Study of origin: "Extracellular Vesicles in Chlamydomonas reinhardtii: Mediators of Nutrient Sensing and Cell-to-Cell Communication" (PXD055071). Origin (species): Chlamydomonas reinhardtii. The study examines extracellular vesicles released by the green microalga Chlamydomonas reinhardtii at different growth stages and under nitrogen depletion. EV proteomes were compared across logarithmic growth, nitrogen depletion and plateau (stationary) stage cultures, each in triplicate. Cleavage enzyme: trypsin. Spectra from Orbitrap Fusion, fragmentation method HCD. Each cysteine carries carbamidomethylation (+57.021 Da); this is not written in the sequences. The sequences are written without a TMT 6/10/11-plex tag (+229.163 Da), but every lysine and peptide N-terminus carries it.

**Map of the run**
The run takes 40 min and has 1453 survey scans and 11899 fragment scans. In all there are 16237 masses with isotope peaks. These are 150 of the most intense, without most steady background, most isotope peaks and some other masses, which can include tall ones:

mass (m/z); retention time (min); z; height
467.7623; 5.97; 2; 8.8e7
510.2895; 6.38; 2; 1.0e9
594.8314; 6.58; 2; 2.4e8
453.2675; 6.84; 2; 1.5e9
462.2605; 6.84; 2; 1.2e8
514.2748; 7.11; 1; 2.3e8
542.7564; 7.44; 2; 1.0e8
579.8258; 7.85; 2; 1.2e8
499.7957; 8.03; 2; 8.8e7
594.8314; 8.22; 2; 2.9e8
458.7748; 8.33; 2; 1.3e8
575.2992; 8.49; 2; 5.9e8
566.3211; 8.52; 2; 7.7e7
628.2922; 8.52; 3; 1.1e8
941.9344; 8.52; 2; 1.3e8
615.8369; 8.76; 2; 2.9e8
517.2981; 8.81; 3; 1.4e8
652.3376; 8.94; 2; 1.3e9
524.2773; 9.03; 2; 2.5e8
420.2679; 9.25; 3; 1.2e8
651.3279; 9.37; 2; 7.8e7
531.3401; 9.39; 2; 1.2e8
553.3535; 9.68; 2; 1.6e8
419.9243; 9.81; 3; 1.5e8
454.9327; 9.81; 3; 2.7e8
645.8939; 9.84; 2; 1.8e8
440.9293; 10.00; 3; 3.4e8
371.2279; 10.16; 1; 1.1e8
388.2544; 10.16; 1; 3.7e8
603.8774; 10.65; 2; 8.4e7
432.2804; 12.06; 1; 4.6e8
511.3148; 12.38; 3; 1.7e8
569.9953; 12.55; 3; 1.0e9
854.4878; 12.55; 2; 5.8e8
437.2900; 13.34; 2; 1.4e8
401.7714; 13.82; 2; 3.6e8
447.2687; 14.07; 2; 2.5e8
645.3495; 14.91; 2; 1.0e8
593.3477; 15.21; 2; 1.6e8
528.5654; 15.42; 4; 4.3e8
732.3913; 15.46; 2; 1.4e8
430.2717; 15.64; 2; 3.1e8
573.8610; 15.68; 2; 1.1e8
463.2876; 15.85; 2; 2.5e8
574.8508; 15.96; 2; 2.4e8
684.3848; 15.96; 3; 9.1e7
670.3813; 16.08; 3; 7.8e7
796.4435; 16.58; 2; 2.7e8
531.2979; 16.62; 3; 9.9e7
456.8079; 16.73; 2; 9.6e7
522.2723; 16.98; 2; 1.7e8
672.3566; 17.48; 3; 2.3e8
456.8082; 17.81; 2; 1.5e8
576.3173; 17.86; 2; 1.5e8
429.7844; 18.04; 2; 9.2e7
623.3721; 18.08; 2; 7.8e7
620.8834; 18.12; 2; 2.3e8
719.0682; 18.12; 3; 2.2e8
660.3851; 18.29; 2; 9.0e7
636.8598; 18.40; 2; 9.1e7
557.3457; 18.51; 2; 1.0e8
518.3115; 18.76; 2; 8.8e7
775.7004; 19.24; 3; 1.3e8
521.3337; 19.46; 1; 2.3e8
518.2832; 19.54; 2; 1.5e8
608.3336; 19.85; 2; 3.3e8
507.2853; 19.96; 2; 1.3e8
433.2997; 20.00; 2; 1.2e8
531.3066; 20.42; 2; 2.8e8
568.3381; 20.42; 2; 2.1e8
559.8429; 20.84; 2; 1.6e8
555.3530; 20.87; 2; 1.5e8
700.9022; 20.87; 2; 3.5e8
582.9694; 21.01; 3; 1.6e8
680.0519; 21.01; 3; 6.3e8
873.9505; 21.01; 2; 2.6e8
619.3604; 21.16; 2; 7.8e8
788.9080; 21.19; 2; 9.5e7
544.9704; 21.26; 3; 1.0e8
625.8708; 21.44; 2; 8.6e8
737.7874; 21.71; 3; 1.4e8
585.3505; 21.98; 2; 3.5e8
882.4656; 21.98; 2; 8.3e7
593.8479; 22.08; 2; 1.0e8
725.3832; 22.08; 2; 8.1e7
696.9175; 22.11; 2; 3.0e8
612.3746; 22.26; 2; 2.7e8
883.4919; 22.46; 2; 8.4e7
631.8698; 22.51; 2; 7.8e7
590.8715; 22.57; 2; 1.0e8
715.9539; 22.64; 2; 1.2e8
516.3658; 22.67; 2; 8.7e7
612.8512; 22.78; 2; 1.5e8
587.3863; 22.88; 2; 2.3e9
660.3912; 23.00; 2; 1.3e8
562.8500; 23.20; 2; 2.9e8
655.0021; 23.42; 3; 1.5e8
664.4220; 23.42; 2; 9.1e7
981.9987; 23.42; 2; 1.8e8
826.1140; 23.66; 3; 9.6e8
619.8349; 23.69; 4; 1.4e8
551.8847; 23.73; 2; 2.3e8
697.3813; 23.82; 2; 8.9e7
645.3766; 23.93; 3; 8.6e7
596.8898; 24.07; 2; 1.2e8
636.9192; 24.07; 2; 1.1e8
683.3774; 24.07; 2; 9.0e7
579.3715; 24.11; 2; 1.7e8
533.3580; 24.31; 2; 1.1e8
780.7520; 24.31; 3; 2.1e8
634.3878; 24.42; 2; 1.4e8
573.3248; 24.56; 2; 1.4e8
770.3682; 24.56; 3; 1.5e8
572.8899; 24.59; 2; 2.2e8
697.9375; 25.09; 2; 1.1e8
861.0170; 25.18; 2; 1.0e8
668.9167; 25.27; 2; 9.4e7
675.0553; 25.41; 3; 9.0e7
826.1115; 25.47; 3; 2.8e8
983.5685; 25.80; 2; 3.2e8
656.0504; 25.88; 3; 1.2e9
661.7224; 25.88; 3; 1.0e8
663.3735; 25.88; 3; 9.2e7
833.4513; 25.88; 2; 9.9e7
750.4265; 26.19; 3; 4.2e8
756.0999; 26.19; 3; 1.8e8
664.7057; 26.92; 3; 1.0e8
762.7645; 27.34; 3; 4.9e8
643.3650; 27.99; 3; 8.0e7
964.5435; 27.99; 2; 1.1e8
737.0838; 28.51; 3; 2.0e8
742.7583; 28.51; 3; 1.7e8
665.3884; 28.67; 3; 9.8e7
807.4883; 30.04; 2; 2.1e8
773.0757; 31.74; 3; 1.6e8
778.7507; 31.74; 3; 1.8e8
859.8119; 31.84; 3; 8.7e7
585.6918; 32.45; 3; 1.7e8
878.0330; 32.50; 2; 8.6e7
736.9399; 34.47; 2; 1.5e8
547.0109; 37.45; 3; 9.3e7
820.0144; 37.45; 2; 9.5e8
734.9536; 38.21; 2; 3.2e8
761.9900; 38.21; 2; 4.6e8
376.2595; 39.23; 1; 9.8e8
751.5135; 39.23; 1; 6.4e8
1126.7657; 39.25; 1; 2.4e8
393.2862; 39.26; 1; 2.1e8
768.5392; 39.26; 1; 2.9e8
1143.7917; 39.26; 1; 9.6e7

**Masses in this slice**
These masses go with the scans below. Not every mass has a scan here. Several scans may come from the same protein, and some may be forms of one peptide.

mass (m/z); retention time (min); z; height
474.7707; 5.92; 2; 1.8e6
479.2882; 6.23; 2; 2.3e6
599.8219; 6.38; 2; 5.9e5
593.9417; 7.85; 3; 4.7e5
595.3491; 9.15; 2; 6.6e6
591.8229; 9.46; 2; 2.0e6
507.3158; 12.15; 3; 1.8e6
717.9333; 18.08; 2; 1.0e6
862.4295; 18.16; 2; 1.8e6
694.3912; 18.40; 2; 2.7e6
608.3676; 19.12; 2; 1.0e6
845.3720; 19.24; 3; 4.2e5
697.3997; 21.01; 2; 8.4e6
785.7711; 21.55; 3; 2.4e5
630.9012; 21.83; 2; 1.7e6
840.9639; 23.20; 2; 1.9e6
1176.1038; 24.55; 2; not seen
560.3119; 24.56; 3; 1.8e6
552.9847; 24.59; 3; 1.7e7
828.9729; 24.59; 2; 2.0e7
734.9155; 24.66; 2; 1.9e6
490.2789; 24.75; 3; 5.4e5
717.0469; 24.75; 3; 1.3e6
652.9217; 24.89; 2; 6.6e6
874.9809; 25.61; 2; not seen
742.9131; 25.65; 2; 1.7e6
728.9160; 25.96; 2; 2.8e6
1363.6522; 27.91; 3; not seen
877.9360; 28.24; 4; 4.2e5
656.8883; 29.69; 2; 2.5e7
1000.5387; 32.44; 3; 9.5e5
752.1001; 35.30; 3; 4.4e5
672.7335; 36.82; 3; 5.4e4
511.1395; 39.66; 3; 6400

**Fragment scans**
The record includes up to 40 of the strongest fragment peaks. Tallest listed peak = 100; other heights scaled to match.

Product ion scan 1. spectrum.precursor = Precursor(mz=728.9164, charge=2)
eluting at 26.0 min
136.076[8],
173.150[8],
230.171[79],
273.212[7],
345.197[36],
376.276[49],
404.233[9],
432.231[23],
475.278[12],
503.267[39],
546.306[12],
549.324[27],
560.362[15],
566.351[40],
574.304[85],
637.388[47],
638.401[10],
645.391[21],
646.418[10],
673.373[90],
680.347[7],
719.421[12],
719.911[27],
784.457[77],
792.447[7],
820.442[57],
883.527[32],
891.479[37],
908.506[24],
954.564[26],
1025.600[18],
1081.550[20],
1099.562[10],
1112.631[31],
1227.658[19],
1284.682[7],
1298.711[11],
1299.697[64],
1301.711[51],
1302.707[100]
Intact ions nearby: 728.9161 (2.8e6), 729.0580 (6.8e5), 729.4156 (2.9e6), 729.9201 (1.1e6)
Top candidate: DSAAVFAW(kyn)K [very likely]
Protein: Adenosylhomocysteinase (CHLRE_03g204250v5, A8IXE0)
Ion assignments: y1 = 376.28 | y2 = 566.35 | y3 = 637.39 | y4 = 784.46 | y5 = 883.53 | y6 = 954.56 | y7 = 1025.60 | y8 = 1112.63 | b1 = 345.20 | b2 = 432.23 | b3 = 503.27 | b4 = 574.30 | b5 = 673.37 | b6 = 820.44 | b7 = 891.48 | b8 = 1081.55 | y2-NH3 = 549.32 | a2 = 404.23 | a4 = 546.31 | a6 = 792.45 | precursor-H2O++ = 719.91 | tag ion = 230.17

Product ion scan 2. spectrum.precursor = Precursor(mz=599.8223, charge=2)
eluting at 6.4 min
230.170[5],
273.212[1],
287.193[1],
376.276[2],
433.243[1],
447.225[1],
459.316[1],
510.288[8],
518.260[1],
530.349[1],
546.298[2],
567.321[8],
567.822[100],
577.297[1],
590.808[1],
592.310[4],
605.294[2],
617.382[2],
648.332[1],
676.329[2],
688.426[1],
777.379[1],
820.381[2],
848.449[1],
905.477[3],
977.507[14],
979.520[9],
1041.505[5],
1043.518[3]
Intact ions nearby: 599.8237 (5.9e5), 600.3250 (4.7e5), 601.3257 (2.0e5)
Top candidate: GCASAM(ox)K [very likely]
Protein: Adenosylhomocysteinase (CHLRE_03g204250v5, A8IXE0)
Ion assignments: y1 = 376.28 | b1 = 287.19 | b2 = 447.23 | b3 = 518.26 | b4 = 605.29 | b5 = 676.33 | y2-CH4SO = 459.32 | y3-CH4SO = 530.35 | y4-CH4SO = 617.38 | y5-CH4SO = 688.43 | y6-CH4SO = 848.45 | a4 = 577.30 | a5 = 648.33 | precursor-CH4SO++ = 567.82 | precursor-H2O++ = 590.81 | tag ion = 230.17

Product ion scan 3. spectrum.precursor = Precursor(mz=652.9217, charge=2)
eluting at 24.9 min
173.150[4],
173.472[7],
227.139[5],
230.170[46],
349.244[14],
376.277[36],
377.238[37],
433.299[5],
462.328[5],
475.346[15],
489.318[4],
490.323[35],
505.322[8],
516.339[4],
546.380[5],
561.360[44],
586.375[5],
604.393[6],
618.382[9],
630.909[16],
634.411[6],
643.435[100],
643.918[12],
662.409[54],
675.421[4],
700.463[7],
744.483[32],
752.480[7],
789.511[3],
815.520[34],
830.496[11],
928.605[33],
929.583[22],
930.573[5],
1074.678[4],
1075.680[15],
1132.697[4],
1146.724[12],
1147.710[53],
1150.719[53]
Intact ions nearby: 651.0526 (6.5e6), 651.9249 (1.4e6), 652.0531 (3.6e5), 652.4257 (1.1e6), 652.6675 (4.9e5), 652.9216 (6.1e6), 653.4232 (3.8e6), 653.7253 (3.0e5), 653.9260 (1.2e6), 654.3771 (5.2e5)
Top candidate: FLATPAVK [near certain]
Protein: EGF-like domain-containing protein (CHLRE_15g635950v5, A0A2K3CWF9)
Ion assignments: y1 = 376.28 | y2 = 475.35 | y3 = 546.38 | y4 = 643.44 | y5 = 744.48 | y6 = 815.52 | y7 = 928.61 | b1 = 377.24 | b2 = 490.32 | b3 = 561.36 | b4 = 662.41 | b6 = 830.50 | a1 = 349.24 | a2 = 462.33 | a4 = 634.41 | precursor-H2O++ = 643.92 | tag ion = 230.17

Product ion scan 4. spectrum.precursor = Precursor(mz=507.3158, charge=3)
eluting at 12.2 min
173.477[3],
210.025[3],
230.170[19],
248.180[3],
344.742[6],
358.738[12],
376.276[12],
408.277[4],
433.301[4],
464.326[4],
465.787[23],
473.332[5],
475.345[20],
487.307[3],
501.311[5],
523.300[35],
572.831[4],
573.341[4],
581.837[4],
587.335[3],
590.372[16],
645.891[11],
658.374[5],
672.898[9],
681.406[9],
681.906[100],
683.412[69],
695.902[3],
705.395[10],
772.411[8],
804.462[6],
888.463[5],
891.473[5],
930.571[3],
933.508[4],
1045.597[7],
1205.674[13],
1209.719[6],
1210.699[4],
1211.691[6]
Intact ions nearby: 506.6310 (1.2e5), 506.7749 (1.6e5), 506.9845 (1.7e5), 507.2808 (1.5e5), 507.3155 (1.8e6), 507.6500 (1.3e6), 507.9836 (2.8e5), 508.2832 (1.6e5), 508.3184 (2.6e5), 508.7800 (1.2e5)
Top candidate: KEVDDVK [near certain]
Protein: Coatomer subunit alpha (CHLRE_13g565850v5, A0A2K3CZA0)
Ion assignments: y1 = 376.28 | y2 = 475.35 | y3 = 590.37 | y4 = 705.40 | y5 = 804.46 | y6 = 933.51 | b2++ = 358.74 | b3++ = 408.28 | b4 = 930.57 | b4++ = 465.79 | b5 = 1045.60 | b5++ = 523.30 | b6++ = 572.83 | y3-NH3 = 573.34 | precursor-H2O+++ = 501.31 | tag ion = 230.17

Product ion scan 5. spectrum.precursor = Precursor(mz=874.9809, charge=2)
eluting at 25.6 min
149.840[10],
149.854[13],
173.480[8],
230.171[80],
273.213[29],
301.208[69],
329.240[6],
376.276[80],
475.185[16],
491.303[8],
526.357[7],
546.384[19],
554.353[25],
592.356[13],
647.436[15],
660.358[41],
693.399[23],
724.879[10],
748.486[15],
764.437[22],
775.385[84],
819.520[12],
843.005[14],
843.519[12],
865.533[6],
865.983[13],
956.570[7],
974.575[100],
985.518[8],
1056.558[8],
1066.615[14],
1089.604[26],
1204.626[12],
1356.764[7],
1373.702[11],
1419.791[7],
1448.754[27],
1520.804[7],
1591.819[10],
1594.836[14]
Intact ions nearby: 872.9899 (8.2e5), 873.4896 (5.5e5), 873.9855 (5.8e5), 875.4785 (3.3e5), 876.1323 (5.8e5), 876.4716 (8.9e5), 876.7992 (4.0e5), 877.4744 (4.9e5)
Top candidate: APFDDPLATTDK [near certain]
Protein: Uncharacterized protein (CHLRE_02g075900v5, A8IA26)
Ion assignments: y1 = 376.28 | y2 = 491.30 | y3 = 592.36 | y4 = 693.40 | y5 = 764.44 | y7 = 974.58 | y8 = 1089.60 | y9 = 1204.63 | y11 = 1448.75 | y11++ = 724.88 | b1 = 301.21 | b4 = 660.36 | b5 = 775.39 | b7 = 985.52 | b8 = 1056.56 | y7-H2O = 956.57 | a1 = 273.21 | precursor-H2O++ = 865.98 | PFDD internal = 475.19 | tag ion = 230.17

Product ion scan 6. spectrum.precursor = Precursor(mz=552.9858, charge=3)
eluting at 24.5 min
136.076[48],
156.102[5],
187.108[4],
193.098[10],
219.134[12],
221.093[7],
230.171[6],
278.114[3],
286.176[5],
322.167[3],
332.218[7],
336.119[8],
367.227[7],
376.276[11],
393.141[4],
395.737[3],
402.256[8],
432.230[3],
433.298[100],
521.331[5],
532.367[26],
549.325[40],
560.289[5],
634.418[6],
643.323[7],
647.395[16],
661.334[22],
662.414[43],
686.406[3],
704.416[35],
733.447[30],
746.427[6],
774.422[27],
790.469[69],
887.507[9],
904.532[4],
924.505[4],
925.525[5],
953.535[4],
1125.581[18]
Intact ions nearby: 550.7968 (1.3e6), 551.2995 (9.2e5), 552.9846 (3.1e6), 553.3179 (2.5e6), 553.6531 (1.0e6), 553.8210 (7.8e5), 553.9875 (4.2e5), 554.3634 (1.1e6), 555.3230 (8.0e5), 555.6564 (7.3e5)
Top candidate: TAFIAGYGDVGK [near certain]
Protein: Adenosylhomocysteinase (CHLRE_03g204250v5, A8IXE0)
Ion assignments: y1 = 376.28 | y2 = 433.30 | y3 = 532.37 | y4 = 647.40 | y5 = 704.42 | y7 = 924.51 | b2 = 402.26 | b3 = 549.33 | b4 = 662.41 | b5 = 733.45 | b6 = 790.47 | b7 = 953.54 | b9 = 1125.58 | y5-H2O = 686.41 | a3 = 521.33 | a4 = 634.42 | GY-CO internal = 193.10 | GY internal = 221.09 | GYG internal = 278.11 | YGD internal = 336.12 | GYGD internal = 393.14 | immonium Y = 136.08 | tag ion = 230.17

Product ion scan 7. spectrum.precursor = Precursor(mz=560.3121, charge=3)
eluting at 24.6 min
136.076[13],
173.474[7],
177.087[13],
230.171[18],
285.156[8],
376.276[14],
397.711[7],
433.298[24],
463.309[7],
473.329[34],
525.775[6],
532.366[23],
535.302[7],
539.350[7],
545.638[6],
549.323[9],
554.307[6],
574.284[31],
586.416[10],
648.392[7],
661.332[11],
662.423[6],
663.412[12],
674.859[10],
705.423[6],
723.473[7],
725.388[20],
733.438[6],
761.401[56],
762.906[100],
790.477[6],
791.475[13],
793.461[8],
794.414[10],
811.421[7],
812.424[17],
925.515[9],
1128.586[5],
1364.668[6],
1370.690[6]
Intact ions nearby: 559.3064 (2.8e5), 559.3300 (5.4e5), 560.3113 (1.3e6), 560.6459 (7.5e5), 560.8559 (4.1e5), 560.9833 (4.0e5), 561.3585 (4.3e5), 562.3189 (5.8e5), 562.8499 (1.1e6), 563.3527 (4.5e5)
Relative to scan 6, this peptide measures about 21.98 Da heavier. The peaks in common include scan 6's b3, y1, y2 and y3.
Top candidate: TAFIAGYGDVGK with a sodium ion in place of a proton (+21.982 Da); the site is not settled [very likely]
Protein: Adenosylhomocysteinase (CHLRE_03g204250v5, A8IXE0)
Ion assignments: y1 = 376.28 | y2 = 433.30 | y3 = 532.37 | y11++ = 674.86 | b3 = 549.32 | precursor-H2O+++ = 554.31 | immonium Y = 136.08 | tag ion = 230.17

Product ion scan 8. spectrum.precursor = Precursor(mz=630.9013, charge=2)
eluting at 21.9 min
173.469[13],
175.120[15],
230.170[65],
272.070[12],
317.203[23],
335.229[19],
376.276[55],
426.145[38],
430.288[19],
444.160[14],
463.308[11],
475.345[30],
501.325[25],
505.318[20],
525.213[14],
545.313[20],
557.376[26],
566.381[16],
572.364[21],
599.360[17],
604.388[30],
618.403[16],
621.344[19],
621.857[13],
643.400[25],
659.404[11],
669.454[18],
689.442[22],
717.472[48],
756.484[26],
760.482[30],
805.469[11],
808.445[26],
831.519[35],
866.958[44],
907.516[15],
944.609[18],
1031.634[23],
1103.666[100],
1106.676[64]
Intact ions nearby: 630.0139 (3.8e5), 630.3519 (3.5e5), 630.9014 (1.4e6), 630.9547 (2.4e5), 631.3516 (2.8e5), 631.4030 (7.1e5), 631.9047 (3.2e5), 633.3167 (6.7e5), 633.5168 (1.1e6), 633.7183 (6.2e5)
Top candidate: SLAAALKE [near certain]
Protein: Chalcone-flavonone isomerase family protein (CHLRE_01g007600v5, A0A2K3E5A4)
Ion assignments: y2 = 505.32 | y3 = 618.40 | y4 = 689.44 | y5 = 760.48 | y6 = 831.52 | y7 = 944.61 | b1 = 317.20 | b2 = 430.29 | b3 = 501.33 | b4 = 572.36 | b5 = 643.40 | b6 = 756.48 | b7++ = 557.38 | tag ion = 230.17

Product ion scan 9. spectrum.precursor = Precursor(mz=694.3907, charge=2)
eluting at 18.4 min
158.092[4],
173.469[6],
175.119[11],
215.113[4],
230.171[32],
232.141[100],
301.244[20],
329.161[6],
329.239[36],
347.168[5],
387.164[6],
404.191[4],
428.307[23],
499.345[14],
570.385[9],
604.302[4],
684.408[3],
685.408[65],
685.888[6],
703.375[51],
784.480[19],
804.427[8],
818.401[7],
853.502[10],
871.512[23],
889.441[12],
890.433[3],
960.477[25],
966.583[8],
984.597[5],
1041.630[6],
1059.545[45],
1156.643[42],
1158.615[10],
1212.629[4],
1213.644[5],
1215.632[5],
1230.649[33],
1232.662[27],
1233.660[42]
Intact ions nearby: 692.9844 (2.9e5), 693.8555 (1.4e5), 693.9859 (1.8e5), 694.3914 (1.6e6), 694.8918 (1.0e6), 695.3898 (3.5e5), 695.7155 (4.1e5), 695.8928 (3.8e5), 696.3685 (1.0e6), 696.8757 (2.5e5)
Top candidate: VVAADVSIGN(deam)GR [near certain]
Protein: FAS1 domain-containing protein (CHLRE_12g492650v5, A0A2K3D1W6)
Ion assignments: y1 = 175.12 | y2 = 232.14 | y3 = 347.17 | y4 = 404.19 | y6 = 604.30 | y7 = 703.38 | y8 = 818.40 | y9 = 889.44 | y10 = 960.48 | y11 = 1059.55 | b1 = 329.24 | b2 = 428.31 | b3 = 499.35 | b4 = 570.39 | b5 = 685.41 | b6 = 784.48 | b7 = 871.51 | b8 = 984.60 | b10 = 1156.64 | y1-NH3 = 158.09 | y2-NH3 = 215.11 | y4-NH3 = 387.16 | b7-H2O = 853.50 | b8-H2O = 966.58 | a1 = 301.24 | tag ion = 230.17

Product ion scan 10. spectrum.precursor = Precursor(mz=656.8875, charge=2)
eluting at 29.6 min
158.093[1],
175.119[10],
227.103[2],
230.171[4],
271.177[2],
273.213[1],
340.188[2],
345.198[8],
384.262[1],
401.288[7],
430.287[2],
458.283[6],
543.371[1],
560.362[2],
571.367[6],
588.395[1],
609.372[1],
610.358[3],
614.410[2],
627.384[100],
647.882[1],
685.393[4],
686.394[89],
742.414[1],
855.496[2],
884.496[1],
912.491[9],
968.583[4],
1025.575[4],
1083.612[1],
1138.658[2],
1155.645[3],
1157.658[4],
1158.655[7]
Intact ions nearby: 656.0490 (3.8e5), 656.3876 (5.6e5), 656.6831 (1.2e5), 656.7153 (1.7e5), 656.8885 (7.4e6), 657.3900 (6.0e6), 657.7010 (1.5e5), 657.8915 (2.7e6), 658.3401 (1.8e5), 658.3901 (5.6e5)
Top candidate: DLLDPELLR [near certain]
Protein: Uncharacterized protein (CHLRE_11g467725v5, A8JEF5)
Ion assignments: y1 = 175.12 | y3 = 401.29 | y5 = 627.38 | y6 = 742.41 | y7 = 855.50 | y8 = 968.58 | b1 = 345.20 | b2 = 458.28 | b3 = 571.37 | b4 = 686.39 | b6 = 912.49 | b7 = 1025.58 | b8 = 1138.66 | y1-NH3 = 158.09 | y2-NH3 = 271.18 | y3-NH3 = 384.26 | y5-H2O = 609.37 | y5-NH3 = 610.36 | a2 = 430.29 | a3 = 543.37 | a6 = 884.50 | precursor-H2O++ = 647.88 | PE internal = 227.10 | PEL internal = 340.19 | tag ion = 230.17

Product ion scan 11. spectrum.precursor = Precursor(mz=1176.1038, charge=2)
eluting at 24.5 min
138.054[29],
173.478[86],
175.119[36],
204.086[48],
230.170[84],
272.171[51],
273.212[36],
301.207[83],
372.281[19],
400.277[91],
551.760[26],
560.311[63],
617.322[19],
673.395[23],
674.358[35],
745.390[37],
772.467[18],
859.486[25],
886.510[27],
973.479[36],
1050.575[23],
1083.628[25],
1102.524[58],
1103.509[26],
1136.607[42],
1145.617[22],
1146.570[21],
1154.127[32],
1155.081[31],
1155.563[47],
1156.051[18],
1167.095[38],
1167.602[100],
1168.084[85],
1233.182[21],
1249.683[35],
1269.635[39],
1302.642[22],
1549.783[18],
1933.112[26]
Top candidate: AVCGGAGGNELSYNVLGTQVR [near certain]
Protein: EGF-like domain-containing protein (CHLRE_15g635950v5, A0A2K3CWF9)
Ion assignments: y1 = 175.12 | y6 = 673.40 | y7 = 772.47 | y8 = 886.51 | y10 = 1136.61 | y11 = 1249.68 | y14 = 1549.78 | b1 = 301.21 | b2 = 400.28 | b3 = 560.31 | b4 = 617.32 | b5 = 674.36 | b6 = 745.39 | b9 = 973.48 | b10 = 1102.52 | b12 = 1302.64 | a1 = 273.21 | a2 = 372.28 | precursor-H2O++ = 1167.10 | precursor-NH3++ = 1167.60 | tag ion = 230.17

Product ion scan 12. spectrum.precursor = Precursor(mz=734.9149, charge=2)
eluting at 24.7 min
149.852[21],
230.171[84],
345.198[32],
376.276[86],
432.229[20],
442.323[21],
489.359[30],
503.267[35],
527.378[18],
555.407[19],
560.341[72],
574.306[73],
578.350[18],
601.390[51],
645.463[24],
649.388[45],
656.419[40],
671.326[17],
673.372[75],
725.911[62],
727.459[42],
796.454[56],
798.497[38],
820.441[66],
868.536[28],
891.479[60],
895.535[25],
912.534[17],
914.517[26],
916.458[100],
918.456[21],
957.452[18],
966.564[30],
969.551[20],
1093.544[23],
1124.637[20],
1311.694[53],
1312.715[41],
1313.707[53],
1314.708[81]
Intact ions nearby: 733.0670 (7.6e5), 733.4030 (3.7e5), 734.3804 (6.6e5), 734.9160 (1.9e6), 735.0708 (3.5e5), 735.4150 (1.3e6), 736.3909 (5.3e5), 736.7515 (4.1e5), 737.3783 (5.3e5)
Relative to scan 1, this peptide measures about 12.00 Da heavier. Recurring here: that scan's b1, b2, b3, b4, b5, b6, b7 and y1. Shifted by that mass: that scan's b8 to 1093.54, y2 to 578.35, y3 to 649.39, y4 to 796.45, y6 to 966.56.
Top candidate: DSAAVFAW(ox)K [very likely]
Protein: Adenosylhomocysteinase (CHLRE_03g204250v5, A8IXE0)
Ion assignments: y1 = 376.28 | y2 = 578.35 | y3 = 649.39 | y4 = 796.45 | y6 = 966.56 | y8 = 1124.64 | b1 = 345.20 | b2 = 432.23 | b3 = 503.27 | b4 = 574.31 | b5 = 673.37 | b6 = 820.44 | b7 = 891.48 | b8 = 1093.54 | y2-H2O = 560.34 | precursor-H2O++ = 725.91 | tag ion = 230.17

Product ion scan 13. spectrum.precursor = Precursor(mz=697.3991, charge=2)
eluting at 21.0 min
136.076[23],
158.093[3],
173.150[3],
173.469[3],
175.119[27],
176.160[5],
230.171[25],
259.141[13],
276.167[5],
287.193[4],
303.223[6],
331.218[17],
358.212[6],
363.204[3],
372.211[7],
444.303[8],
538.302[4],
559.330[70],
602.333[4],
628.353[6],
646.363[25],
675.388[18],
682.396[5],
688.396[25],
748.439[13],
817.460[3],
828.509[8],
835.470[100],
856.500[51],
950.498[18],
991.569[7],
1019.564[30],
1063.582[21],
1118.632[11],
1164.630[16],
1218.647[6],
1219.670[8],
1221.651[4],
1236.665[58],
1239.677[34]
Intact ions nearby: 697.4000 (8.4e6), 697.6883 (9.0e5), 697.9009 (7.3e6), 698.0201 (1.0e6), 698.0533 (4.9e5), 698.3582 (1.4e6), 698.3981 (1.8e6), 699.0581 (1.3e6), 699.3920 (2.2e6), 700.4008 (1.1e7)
Top candidate: TLDSPLYVTR [near certain]
Protein: Coatomer subunit alpha (CHLRE_13g565850v5, A0A2K3CZA0)
Ion assignments: y1 = 175.12 | y2 = 276.17 | y4 = 538.30 | y6 = 748.44 | y7 = 835.47 | y8 = 950.50 | y9 = 1063.58 | b1 = 331.22 | b2 = 444.30 | b3 = 559.33 | b4 = 646.36 | b6 = 856.50 | b7 = 1019.56 | b8 = 1118.63 | b9 = 1219.67 | y1-NH3 = 158.09 | y2-NH3 = 259.14 | y3-NH3 = 358.21 | y7-H2O = 817.46 | b4-H2O = 628.35 | a1 = 303.22 | a6 = 828.51 | a7 = 991.57 | precursor-H2O++ = 688.40 | immonium Y = 136.08 | tag ion = 230.17

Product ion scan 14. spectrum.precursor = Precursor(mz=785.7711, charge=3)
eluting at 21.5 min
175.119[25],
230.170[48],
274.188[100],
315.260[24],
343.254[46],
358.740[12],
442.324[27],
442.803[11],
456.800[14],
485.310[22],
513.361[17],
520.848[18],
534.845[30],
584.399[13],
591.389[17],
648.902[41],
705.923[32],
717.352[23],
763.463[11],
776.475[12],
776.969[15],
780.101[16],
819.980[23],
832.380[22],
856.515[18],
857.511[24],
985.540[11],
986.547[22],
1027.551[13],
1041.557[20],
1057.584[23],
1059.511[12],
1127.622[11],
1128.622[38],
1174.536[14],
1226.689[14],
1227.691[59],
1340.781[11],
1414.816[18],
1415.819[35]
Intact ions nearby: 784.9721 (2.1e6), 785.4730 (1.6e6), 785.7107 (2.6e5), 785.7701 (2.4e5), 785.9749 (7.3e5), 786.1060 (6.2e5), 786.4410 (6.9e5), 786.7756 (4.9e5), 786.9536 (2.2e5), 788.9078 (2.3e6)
Top candidate: KEPVGVIDNIDGSSPN(deam)VR [near certain]
Protein: Calcium/calmodulin-dependent protein kinase II association-domain domain-containing protein (CHLRE_16g661850v5, A0A2K3CTK5)
Ion assignments: y1 = 175.12 | y2 = 274.19 | y7 = 717.35 | y8 = 832.38 | y10 = 1059.51 | y11 = 1174.54 | b2++ = 358.74 | b4++ = 456.80 | b5++ = 485.31 | b6++ = 534.85 | b7++ = 591.39 | b8++ = 648.90 | b9++ = 705.92 | b11++ = 819.98 | b16++ = 1041.56 | precursor-NH3+++ = 780.10 | tag ion = 230.17

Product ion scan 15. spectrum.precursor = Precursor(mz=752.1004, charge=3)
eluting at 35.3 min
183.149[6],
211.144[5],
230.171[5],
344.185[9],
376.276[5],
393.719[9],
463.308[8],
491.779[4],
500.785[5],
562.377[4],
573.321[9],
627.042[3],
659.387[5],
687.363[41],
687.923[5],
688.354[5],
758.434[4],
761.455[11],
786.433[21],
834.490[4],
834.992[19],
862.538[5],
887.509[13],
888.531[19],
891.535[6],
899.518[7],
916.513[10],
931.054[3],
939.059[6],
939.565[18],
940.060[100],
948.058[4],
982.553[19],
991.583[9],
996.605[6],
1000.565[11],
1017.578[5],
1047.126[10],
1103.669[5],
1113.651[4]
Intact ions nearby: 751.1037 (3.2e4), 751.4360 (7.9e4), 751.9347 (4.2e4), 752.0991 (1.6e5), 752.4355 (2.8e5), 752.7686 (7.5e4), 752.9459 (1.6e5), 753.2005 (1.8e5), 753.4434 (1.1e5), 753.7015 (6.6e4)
Top candidate: SVATALDPLLQPDWAAK [very likely]
Protein: Uncharacterized protein (CHLRE_15g641451v5, A0A2K3CWV5)
Ion assignments: y1 = 376.28 | y6 = 916.51 | b5 = 659.39 | b7 = 887.51 | tag ion = 230.17

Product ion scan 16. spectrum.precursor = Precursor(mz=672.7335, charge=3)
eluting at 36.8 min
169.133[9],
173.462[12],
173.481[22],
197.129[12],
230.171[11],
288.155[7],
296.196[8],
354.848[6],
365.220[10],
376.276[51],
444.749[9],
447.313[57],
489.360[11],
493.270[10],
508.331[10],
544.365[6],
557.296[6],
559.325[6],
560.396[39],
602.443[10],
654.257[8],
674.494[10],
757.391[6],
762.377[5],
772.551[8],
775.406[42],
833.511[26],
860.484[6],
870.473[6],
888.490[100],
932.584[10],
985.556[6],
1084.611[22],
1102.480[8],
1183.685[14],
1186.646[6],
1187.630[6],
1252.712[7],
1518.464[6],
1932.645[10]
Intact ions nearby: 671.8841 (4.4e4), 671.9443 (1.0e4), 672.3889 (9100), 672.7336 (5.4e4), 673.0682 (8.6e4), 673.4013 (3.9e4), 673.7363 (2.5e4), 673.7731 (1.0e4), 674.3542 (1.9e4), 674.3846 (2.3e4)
Top candidate: SIESELPVVCLLAK [near certain]
Protein: valine--tRNA ligase (CHLRE_07g350500v5, A0A2K3DL88)
Ion assignments: y1 = 376.28 | y2 = 447.31 | y3 = 560.40 | y5 = 833.51 | y6 = 932.58 | b3 = 559.33 | b5 = 775.41 | b6 = 888.49 | b7 = 985.56 | b8 = 1084.61 | b9 = 1183.69 | b5-H2O = 757.39 | b6-H2O = 870.47 | PV-CO internal = 169.13 | PV internal = 197.13 | PVV internal = 296.20 | tag ion = 230.17

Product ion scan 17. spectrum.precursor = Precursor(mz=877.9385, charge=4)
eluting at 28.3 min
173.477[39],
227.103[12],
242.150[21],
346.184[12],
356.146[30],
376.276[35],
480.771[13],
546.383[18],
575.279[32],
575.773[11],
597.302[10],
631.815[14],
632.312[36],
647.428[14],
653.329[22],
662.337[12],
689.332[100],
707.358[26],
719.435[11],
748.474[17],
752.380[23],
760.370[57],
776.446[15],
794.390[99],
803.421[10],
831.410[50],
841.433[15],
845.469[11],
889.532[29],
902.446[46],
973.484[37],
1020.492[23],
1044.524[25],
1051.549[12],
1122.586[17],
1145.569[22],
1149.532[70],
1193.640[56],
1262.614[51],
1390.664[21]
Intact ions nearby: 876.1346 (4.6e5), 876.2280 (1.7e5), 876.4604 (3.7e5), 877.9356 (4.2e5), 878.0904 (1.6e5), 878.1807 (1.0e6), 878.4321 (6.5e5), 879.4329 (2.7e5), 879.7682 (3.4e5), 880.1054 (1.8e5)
Top candidate: YGEGASPEEIQLTEGAVSSSAATAAAAAGGGTAGGGR [very likely]
Protein: EGF-like domain-containing protein (CHLRE_15g635950v5, A0A2K3CWF9)
Ion assignments: y4 = 346.18 | y8 = 632.31 | y9 = 689.33 | y10 = 760.37 | y11 = 831.41 | y12 = 902.45 | y13 = 973.48 | y14 = 1044.52 | y15 = 1145.57 | b5 = 707.36 | b6 = 794.39 | b8 = 1020.49 | b9 = 1149.53 | b10 = 1262.61 | b11 = 1390.66 | PE internal = 227.10 | IQ internal = 242.15 | PEE internal = 356.15

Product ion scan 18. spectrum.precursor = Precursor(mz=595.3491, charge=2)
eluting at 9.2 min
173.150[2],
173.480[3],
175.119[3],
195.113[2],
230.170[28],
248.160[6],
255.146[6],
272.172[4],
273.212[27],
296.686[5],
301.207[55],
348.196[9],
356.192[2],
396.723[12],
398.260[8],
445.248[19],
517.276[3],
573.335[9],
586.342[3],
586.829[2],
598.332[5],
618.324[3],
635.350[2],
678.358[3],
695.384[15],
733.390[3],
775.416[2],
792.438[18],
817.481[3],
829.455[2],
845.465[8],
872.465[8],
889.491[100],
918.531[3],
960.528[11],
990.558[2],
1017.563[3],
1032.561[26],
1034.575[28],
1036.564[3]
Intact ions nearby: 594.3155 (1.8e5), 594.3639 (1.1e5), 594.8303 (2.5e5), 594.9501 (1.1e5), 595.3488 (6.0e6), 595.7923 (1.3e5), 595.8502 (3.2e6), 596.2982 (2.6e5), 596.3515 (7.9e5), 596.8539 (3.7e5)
Top candidate: APPPPQTPR [near certain]
Protein: Uncharacterized protein (CHLRE_15g641451v5, A0A2K3CWV5)
Ion assignments: y1 = 175.12 | y2 = 272.17 | y5 = 598.33 | y6 = 695.38 | y6++ = 348.20 | y7 = 792.44 | y7++ = 396.72 | y8 = 889.49 | y8++ = 445.25 | b1 = 301.21 | b2 = 398.26 | b6 = 817.48 | b7 = 918.53 | y2-NH3 = 255.15 | y3-NH3 = 356.19 | y6-NH3 = 678.36 | y7-NH3 = 775.42 | y8-NH3 = 872.47 | a1 = 273.21 | precursor-H2O++ = 586.34 | PP internal = 195.11 | PPPPQ internal = 517.28 | PPPPQT internal = 618.32 | tag ion = 230.17

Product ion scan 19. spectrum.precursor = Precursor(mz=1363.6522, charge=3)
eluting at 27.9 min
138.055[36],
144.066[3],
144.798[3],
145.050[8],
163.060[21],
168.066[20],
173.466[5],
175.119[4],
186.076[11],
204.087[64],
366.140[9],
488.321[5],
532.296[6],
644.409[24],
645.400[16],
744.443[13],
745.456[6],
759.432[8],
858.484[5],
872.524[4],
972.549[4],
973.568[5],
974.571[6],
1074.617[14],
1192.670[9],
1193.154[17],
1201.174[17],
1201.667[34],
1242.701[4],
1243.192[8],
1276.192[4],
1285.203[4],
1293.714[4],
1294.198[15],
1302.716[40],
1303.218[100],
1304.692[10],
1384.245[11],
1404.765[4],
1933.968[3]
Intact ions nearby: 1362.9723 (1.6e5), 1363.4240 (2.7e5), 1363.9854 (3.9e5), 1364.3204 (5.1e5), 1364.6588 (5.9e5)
Top candidate: SSQLVNNQN(HexNAc2Hex7Fuc1)ITTLDGVLTVR selected as M+1 [very likely]
Protein: FAS1 domain-containing protein (CHLRE_12g492650v5, A0A2K3D1W6)
Ion assignments: y1 = 175.12 | y4 = 488.32 | y6 = 644.41 | y7 = 759.43 | y8 = 872.52 | y9 = 973.57 | y10 = 1074.62 | b3 = 532.30 | b5 = 744.44 | b6 = 858.48 | b7 = 972.55 | oxonium HexNAc fragment = 138.06 | oxonium HexNAc fragment = 144.07 | oxonium HexNAc-2H2O = 168.07 | oxonium HexNAc-H2O = 186.08 | oxonium HexNAc = 204.09 | oxonium HexHexNAc = 366.14 | Y0++ = 1201.17 | Y1++ = 1302.72 | y9 isotope = 974.57 | Y0++ isotope = 1201.67 | Y1++ isotope = 1303.22

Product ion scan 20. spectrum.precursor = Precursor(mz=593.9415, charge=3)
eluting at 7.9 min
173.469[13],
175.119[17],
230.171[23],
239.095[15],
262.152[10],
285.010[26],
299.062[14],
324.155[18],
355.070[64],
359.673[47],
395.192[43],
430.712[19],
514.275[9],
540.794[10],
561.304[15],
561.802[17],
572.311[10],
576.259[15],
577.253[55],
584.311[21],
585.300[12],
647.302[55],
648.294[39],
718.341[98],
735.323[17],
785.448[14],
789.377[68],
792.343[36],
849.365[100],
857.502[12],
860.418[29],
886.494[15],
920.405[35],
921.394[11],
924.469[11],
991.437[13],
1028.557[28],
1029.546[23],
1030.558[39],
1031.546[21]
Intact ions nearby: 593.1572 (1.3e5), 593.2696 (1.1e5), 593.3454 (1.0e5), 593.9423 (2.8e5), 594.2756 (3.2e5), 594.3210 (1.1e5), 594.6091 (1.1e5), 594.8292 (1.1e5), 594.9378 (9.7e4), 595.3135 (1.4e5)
Top candidate: DCAAAAAAGGSAGCAGGR [near certain]
Protein: PPPDE domain-containing protein (CHLRE_16g662450v5, A0A2K3CTN3)
Ion assignments: y1 = 175.12 | y6 = 577.25 | y7 = 648.29 | y8 = 735.32 | y9 = 792.34 | y10 = 849.37 | y11 = 920.41 | y12 = 991.44 | b4 = 647.30 | b5 = 718.34 | b6 = 789.38 | b7 = 860.42 | tag ion = 230.17

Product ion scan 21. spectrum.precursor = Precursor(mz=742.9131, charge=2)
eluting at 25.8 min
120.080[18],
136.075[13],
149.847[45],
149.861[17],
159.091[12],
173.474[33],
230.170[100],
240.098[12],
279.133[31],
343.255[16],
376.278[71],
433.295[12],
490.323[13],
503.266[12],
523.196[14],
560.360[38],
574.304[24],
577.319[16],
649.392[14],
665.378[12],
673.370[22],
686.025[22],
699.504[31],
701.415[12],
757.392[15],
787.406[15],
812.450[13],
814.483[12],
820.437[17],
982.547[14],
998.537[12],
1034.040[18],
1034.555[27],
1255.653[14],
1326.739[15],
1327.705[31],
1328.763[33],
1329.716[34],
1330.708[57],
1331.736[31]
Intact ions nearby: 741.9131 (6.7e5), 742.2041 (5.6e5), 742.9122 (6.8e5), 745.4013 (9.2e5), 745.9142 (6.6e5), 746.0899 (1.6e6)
Against scan 12, the neutral mass is about 16.00 Da heavier. Shared peaks include scan 12's b3, b4, b5, b6 and y1. Shifted by that mass: that scan's y3 to 665.38, y4 to 812.45, y6 to 982.55.
Top candidate: DSAAVFAW(diox)K [very likely]
Protein: Adenosylhomocysteinase (CHLRE_03g204250v5, A8IXE0)
Ion assignments: y1 = 376.28 | y3 = 665.38 | y4 = 812.45 | y6 = 982.55 | b3 = 503.27 | b4 = 574.30 | b5 = 673.37 | b6 = 820.44 | y2-NH3 = 577.32 | immonium F = 120.08 | immonium W = 159.09 | tag ion = 230.17

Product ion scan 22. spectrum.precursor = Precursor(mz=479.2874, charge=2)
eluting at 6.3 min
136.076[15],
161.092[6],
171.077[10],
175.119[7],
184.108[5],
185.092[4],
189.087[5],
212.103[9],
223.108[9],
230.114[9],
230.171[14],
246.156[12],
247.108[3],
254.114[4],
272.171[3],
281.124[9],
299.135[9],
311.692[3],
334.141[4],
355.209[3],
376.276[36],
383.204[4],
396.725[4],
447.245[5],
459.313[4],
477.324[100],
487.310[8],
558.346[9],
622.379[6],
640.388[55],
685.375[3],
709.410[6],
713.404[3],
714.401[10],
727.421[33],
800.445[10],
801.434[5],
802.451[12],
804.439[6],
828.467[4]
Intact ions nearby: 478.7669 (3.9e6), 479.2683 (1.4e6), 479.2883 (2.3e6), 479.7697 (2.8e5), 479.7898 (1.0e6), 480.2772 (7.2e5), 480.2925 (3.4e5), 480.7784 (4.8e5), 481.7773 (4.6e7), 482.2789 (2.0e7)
Top candidate: SAVAPGAR [likely]
Protein: PB1 domain-containing protein (CHLRE_10g430501v5, A0A2K3D9U2), if the peptide is right
Ion assignments: y1 = 175.12 | y2 = 246.16 | b3 = 487.31 | b4 = 558.35 | y4-NH3 = 383.20 | a3 = 459.31 | tag ion = 230.17

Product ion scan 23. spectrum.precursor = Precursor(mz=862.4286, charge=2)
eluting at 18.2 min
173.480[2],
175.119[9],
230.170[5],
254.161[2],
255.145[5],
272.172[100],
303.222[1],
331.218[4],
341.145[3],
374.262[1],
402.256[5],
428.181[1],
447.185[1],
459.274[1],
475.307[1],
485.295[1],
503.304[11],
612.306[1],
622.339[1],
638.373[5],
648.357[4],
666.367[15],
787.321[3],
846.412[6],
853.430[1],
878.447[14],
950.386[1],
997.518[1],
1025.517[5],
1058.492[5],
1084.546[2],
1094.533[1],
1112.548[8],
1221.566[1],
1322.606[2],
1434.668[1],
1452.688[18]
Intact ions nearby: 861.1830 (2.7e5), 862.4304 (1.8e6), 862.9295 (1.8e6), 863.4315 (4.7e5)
Top candidate: TATYPDFSPGADPR [near certain]
Protein: EGF-like domain-containing protein (CHLRE_15g635950v5, A0A2K3CWF9)
Ion assignments: y1 = 175.12 | y2 = 272.17 | y6 = 612.31 | y8 = 846.41 | y10 = 1058.49 | y11 = 1221.57 | y12 = 1322.61 | b1 = 331.22 | b2 = 402.26 | b3 = 503.30 | b4 = 666.37 | b6 = 878.45 | b7 = 1025.52 | b8 = 1112.55 | b12 = 1452.69 | y2-H2O = 254.16 | y2-NH3 = 255.15 | b3-H2O = 485.30 | b4-H2O = 648.36 | b8-H2O = 1094.53 | b12-H2O = 1434.67 | a1 = 303.22 | a2 = 374.26 | a3 = 475.31 | a4 = 638.37 | a7 = 997.52 | a8 = 1084.55 | precursor-H2O++ = 853.43 | PGAD internal = 341.15 | PDFS internal = 447.19 | tag ion = 230.17

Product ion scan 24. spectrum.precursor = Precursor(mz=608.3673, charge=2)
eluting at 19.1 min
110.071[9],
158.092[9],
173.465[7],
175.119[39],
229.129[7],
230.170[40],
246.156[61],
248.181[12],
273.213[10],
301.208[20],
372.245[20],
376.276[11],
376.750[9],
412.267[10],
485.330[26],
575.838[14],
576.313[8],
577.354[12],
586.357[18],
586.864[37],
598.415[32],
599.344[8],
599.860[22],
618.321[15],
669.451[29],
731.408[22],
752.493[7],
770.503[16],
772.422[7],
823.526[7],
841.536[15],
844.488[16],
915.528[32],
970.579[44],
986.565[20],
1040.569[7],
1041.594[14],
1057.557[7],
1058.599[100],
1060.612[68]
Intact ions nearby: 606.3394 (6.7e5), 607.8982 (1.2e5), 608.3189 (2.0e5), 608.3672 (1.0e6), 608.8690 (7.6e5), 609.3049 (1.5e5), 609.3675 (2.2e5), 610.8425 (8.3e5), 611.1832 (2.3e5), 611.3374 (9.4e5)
Top candidate: AALLATAEAR [near certain]
Protein: DNA-directed RNA polymerase subunit (CHLRE_12g529600v5, A0A2K3D4R2)
Ion assignments: y1 = 175.12 | y2 = 246.16 | y6 = 618.32 | y7 = 731.41 | y8 = 844.49 | y9 = 915.53 | b1 = 301.21 | b2 = 372.25 | b3 = 485.33 | b4 = 598.42 | b5 = 669.45 | b6 = 770.50 | b7 = 841.54 | b8 = 970.58 | y1-NH3 = 158.09 | y2-NH3 = 229.13 | b6-H2O = 752.49 | b7-H2O = 823.53 | a1 = 273.21 | precursor-NH3++ = 599.86 | tag ion = 230.17

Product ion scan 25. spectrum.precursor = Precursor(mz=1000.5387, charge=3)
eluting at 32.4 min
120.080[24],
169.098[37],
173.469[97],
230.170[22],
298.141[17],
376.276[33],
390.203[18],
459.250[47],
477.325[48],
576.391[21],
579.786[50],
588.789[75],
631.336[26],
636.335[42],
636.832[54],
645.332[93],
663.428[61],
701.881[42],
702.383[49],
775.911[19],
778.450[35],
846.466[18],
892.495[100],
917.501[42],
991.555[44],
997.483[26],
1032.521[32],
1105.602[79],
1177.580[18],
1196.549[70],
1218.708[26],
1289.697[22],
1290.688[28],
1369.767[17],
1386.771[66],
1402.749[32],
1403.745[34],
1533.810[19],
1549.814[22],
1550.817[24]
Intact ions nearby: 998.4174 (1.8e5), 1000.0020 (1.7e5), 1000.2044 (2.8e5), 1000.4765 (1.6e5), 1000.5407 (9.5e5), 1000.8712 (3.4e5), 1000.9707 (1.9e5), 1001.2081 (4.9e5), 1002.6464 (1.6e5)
Top candidate: LYEM(ox)QANGSLLFPAINVNDSVTK selected as M+1 [likely]; alternatively LYEM(ox)QAN(deam)GSLLFPAINVNDSVTK [long shot]
Deamidation and a 13C precursor both add about 1 Da.
Protein: Adenosylhomocysteinase (CHLRE_03g204250v5, A8IXE0)
Ion assignments (best match): y1 = 376.28 | y2 = 477.33 | y3 = 576.39 | y4 = 663.43 | y5 = 778.45 | y6 = 892.50 | y7 = 991.56 | y8 = 1105.60 | y9 = 1218.71 | y11 = 1386.77 | y11-NH3 = 1369.77 | immonium F = 120.08 | tag ion = 230.17

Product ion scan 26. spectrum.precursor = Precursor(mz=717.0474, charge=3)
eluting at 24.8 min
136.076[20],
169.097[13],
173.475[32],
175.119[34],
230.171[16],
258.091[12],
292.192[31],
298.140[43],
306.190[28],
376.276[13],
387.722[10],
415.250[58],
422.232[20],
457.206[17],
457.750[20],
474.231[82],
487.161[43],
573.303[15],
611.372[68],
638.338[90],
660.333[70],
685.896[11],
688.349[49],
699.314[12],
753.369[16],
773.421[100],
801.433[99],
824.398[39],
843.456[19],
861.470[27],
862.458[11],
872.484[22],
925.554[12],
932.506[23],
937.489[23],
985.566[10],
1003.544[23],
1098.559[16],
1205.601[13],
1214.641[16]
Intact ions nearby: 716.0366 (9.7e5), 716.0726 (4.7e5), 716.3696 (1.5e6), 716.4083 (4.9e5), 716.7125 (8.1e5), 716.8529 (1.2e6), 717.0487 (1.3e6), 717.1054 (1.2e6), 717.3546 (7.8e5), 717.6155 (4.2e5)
Top candidate: GSAGEGLPAELLADPASHAR selected as M+1 [very likely]
Protein: DNA-directed RNA polymerase subunit (CHLRE_12g529600v5, A0A2K3D4R2)
Ion assignments: y1 = 175.12 | y6 = 638.34 | y7 = 753.37 | y8 = 824.40 | y9 = 937.49 | b6 = 688.35 | b7 = 801.43 | b10 = 1098.56 | PAE internal = 298.14 | tag ion = 230.17

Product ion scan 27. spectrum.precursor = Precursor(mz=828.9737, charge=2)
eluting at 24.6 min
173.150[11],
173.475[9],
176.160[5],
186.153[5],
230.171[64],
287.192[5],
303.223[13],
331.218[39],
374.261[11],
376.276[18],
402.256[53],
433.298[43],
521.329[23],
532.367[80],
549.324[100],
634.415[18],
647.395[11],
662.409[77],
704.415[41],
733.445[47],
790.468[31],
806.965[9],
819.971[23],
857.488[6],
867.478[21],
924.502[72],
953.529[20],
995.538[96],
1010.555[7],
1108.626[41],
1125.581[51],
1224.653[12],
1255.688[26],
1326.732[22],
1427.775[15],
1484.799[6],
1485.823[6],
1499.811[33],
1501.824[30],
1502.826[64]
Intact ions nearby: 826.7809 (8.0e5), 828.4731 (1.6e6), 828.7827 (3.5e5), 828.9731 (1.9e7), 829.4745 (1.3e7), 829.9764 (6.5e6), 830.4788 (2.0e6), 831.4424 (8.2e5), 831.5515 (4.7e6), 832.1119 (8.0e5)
The same neutral mass as scan 6, at another charge and at about the same time. Recurring here: that scan's b7, b9, y1, y2, y3, y4, y5 and y7.
Top candidate: TAFIAGYGDVGK [near certain]
Protein: Adenosylhomocysteinase (CHLRE_03g204250v5, A8IXE0)
Ion assignments: y1 = 376.28 | y2 = 433.30 | y3 = 532.37 | y4 = 647.40 | y5 = 704.42 | y6 = 867.48 | y7 = 924.50 | y8 = 995.54 | y9 = 1108.63 | y10 = 1255.69 | y11 = 1326.73 | b1 = 331.22 | b2 = 402.26 | b3 = 549.32 | b4 = 662.41 | b5 = 733.45 | b6 = 790.47 | b7 = 953.53 | b8 = 1010.56 | b9 = 1125.58 | b10 = 1224.65 | a1 = 303.22 | a2 = 374.26 | a3 = 521.33 | a4 = 634.42 | precursor-H2O++ = 819.97 | tag ion = 230.17

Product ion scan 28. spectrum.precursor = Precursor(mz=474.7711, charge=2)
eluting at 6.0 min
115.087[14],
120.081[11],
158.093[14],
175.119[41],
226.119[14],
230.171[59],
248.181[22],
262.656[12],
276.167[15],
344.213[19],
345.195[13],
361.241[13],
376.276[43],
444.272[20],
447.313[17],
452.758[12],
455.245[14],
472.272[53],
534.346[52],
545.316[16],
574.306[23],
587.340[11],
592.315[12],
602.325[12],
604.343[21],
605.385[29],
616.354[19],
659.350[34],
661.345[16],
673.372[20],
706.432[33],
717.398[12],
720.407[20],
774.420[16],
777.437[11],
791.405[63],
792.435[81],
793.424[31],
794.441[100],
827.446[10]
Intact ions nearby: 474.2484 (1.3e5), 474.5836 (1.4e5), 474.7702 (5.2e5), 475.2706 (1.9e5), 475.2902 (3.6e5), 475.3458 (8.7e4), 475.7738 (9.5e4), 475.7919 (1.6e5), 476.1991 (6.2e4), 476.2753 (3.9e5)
Top candidate: DVTATGR [near certain]
Protein: Small nuclear ribonucleoprotein Sm D3 (CHLRE_10g455300v5, A8I0E2)
Ion assignments: y1 = 175.12 | y6 = 604.34 | b1 = 345.20 | b2 = 444.27 | b3 = 545.32 | b4 = 616.35 | b5 = 717.40 | b6 = 774.42 | y1-NH3 = 158.09 | tag ion = 230.17

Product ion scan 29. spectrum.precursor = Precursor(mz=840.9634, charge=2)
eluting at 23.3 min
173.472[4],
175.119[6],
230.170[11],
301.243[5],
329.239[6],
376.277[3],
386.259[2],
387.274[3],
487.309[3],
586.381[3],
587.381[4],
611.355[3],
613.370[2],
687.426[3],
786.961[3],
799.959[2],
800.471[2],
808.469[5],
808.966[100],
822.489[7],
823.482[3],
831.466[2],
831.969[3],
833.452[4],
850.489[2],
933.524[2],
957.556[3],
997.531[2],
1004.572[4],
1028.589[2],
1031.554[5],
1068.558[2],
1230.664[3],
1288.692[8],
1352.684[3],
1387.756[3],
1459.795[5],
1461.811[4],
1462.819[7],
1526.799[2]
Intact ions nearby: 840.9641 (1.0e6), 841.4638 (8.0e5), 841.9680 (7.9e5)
Top candidate: VGTVTYM(ox)APEVLR [near certain]
Protein: Uncharacterized protein (CHLRE_02g075900v5, A8IA26)
Ion assignments: y1 = 175.12 | y3 = 387.27 | y5 = 613.37 | y12 = 1352.68 | b1 = 329.24 | b2 = 386.26 | b3 = 487.31 | b4 = 586.38 | b5 = 687.43 | b6 = 850.49 | b7 = 997.53 | b8 = 1068.56 | y9-CH4SO = 1031.55 | y12-CH4SO = 1288.69 | b7-CH4SO = 933.52 | b10-CH4SO = 1230.66 | a1 = 301.24 | a6 = 822.49 | precursor-CH4SO++ = 808.97 | precursor-H2O++ = 831.97 | tag ion = 230.17

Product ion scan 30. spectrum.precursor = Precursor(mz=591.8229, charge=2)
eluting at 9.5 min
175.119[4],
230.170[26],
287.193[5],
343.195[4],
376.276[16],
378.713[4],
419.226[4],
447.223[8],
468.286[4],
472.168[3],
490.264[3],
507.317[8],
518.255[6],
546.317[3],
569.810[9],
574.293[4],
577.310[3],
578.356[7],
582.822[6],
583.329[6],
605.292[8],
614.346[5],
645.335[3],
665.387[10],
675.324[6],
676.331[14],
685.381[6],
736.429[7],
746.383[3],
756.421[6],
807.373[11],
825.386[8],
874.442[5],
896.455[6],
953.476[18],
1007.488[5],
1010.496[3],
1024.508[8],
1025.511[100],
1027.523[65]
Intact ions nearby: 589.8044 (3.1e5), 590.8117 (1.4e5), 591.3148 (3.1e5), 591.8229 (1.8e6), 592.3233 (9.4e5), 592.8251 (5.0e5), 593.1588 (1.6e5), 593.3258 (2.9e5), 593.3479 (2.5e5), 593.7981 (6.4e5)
Relative to scan 2, the neutral mass is about 16.00 Da lighter. The peaks in common include scan 2's b1, b2, b3, b4, b5 and y1.
Top candidate: GCASAMK [near certain]
Protein: Adenosylhomocysteinase (CHLRE_03g204250v5, A8IXE0)
Ion assignments: y1 = 376.28 | y2 = 507.32 | y3 = 578.36 | y4 = 665.39 | y5 = 736.43 | y6 = 896.46 | b1 = 287.19 | b2 = 447.22 | b3 = 518.26 | b4 = 605.29 | b5 = 676.33 | b6 = 807.37 | a2 = 419.23 | a3 = 490.26 | precursor-H2O++ = 582.82 | tag ion = 230.17 | precursor-H2O++ isotope = 583.33

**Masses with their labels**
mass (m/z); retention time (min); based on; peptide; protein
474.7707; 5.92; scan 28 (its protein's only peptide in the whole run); DVTATGR; Small nuclear ribonucleoprotein Sm D3 (A8I0E2) (rests on one peptide)
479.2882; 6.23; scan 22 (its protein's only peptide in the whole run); SAVAPGAR (uncertain); PB1 domain-containing protein (A0A2K3D9U2), if the peptide is right (rests on one peptide)
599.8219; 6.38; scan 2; GCASAM(ox)K; Adenosylhomocysteinase (A8IXE0)
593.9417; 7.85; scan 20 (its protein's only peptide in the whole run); DCAAAAAAGGSAGCAGGR; PPPDE domain-containing protein (A0A2K3CTN3) (rests on one peptide)
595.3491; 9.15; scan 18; APPPPQTPR; Uncharacterized protein (A0A2K3CWV5)
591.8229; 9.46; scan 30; GCASAMK; Adenosylhomocysteinase (A8IXE0)
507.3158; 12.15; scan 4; KEVDDVK; Coatomer subunit alpha (A0A2K3CZA0)
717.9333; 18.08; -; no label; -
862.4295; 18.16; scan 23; TATYPDFSPGADPR; EGF-like domain-containing protein (A0A2K3CWF9)
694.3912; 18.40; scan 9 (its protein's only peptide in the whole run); VVAADVSIGN(deam)GR; FAS1 domain-containing protein (A0A2K3D1W6) (rests on one peptide)
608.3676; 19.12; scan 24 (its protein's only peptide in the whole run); AALLATAEAR; DNA-directed RNA polymerase subunit (A0A2K3D4R2) (rests on one peptide)
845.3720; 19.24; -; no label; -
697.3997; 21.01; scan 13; TLDSPLYVTR; Coatomer subunit alpha (A0A2K3CZA0)
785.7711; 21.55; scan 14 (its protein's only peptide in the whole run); KEPVGVIDNIDGSSPN(deam)VR; Calcium/calmodulin-dependent protein kinase II association-domain domain-containing protein (A0A2K3CTK5) (rests on one peptide)
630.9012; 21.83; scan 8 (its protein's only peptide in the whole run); SLAAALKE; Chalcone-flavonone isomerase family protein (A0A2K3E5A4) (rests on one peptide)
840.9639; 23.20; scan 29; VGTVTYM(ox)APEVLR; Uncharacterized protein (A8IA26)
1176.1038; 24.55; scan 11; AVCGGAGGNELSYNVLGTQVR; EGF-like domain-containing protein (A0A2K3CWF9)
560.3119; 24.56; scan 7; TAFIAGYGDVGK with a sodium ion in place of a proton (+21.982 Da) (unlocalised); Adenosylhomocysteinase (A8IXE0)
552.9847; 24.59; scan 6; TAFIAGYGDVGK; Adenosylhomocysteinase (A8IXE0)
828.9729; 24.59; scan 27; TAFIAGYGDVGK; Adenosylhomocysteinase (A8IXE0)
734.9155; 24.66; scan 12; DSAAVFAW(ox)K; Adenosylhomocysteinase (A8IXE0)
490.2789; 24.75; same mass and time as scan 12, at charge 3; DSAAVFAW(ox)K; Adenosylhomocysteinase (A8IXE0)
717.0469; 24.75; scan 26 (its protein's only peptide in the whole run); GSAGEGLPAELLADPASHAR selected as M+1; DNA-directed RNA polymerase subunit (A0A2K3D4R2) (rests on one peptide)
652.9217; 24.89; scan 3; FLATPAVK; EGF-like domain-containing protein (A0A2K3CWF9)
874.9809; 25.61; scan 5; APFDDPLATTDK; Uncharacterized protein (A8IA26)
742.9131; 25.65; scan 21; DSAAVFAW(diox)K; Adenosylhomocysteinase (A8IXE0)
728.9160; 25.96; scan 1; DSAAVFAW(kyn)K; Adenosylhomocysteinase (A8IXE0)
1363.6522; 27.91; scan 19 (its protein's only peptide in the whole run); SSQLVNNQN(HexNAc2Hex7Fuc1)ITTLDGVLTVR selected as M+1; FAS1 domain-containing protein (A0A2K3D1W6) (rests on one peptide)
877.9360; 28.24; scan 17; YGEGASPEEIQLTEGAVSSSAATAAAAAGGGTAGGGR; EGF-like domain-containing protein (A0A2K3CWF9)
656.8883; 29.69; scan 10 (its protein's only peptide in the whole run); DLLDPELLR; Uncharacterized protein (A8JEF5) (rests on one peptide)
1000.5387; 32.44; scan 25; LYEM(ox)QANGSLLFPAINVNDSVTK selected as M+1 (uncertain); Adenosylhomocysteinase (A8IXE0)
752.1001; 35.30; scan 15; SVATALDPLLQPDWAAK; Uncharacterized protein (A0A2K3CWV5)
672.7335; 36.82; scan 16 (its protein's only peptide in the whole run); SIESELPVVCLLAK; valine--tRNA ligase (A0A2K3DL88) (rests on one peptide)
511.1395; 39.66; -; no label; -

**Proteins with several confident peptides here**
- Scans 1, 2, 6, 7, 12, 21, 25, 27 and 30: 4 peptides of Adenosylhomocysteinase (CHLRE_03g204250v5, A8IXE0). These scans cover residues 101-109, 212-234 and 263-281 of its 483 residues.
- Scans 3, 11, 17 and 23: 4 peptides of EGF-like domain-containing protein (CHLRE_15g635950v5, A0A2K3CWF9). These scans cover residues 162-175, 308-315, 393-413 and 702-738 of its 762 residues.
- Scans 4 and 13: 2 peptides of Coatomer subunit alpha (CHLRE_13g565850v5, A0A2K3CZA0). These scans cover residues 566-575 and 1068-1074 of its 1245 residues.
- Scans 5 and 29: 2 peptides of Uncharacterized protein (CHLRE_02g075900v5, A8IA26). These scans cover residues 196-208 and 237-248 of its 408 residues.
- Scans 9 and 19: 2 peptides of FAS1 domain-containing protein (CHLRE_12g492650v5, A0A2K3D1W6). These scans cover residues 440-451 and 556-575 of its 660 residues.
- Scans 15 and 18: 2 peptides of Uncharacterized protein (CHLRE_15g641451v5, A0A2K3CWV5). These scans cover residues 56-72 and 433-441 of its 937 residues.
- Scans 24 and 26: 2 peptides of DNA-directed RNA polymerase subunit (CHLRE_12g529600v5, A0A2K3D4R2). These scans cover residues 999-1008 and 1027-1046 of its 1909 residues.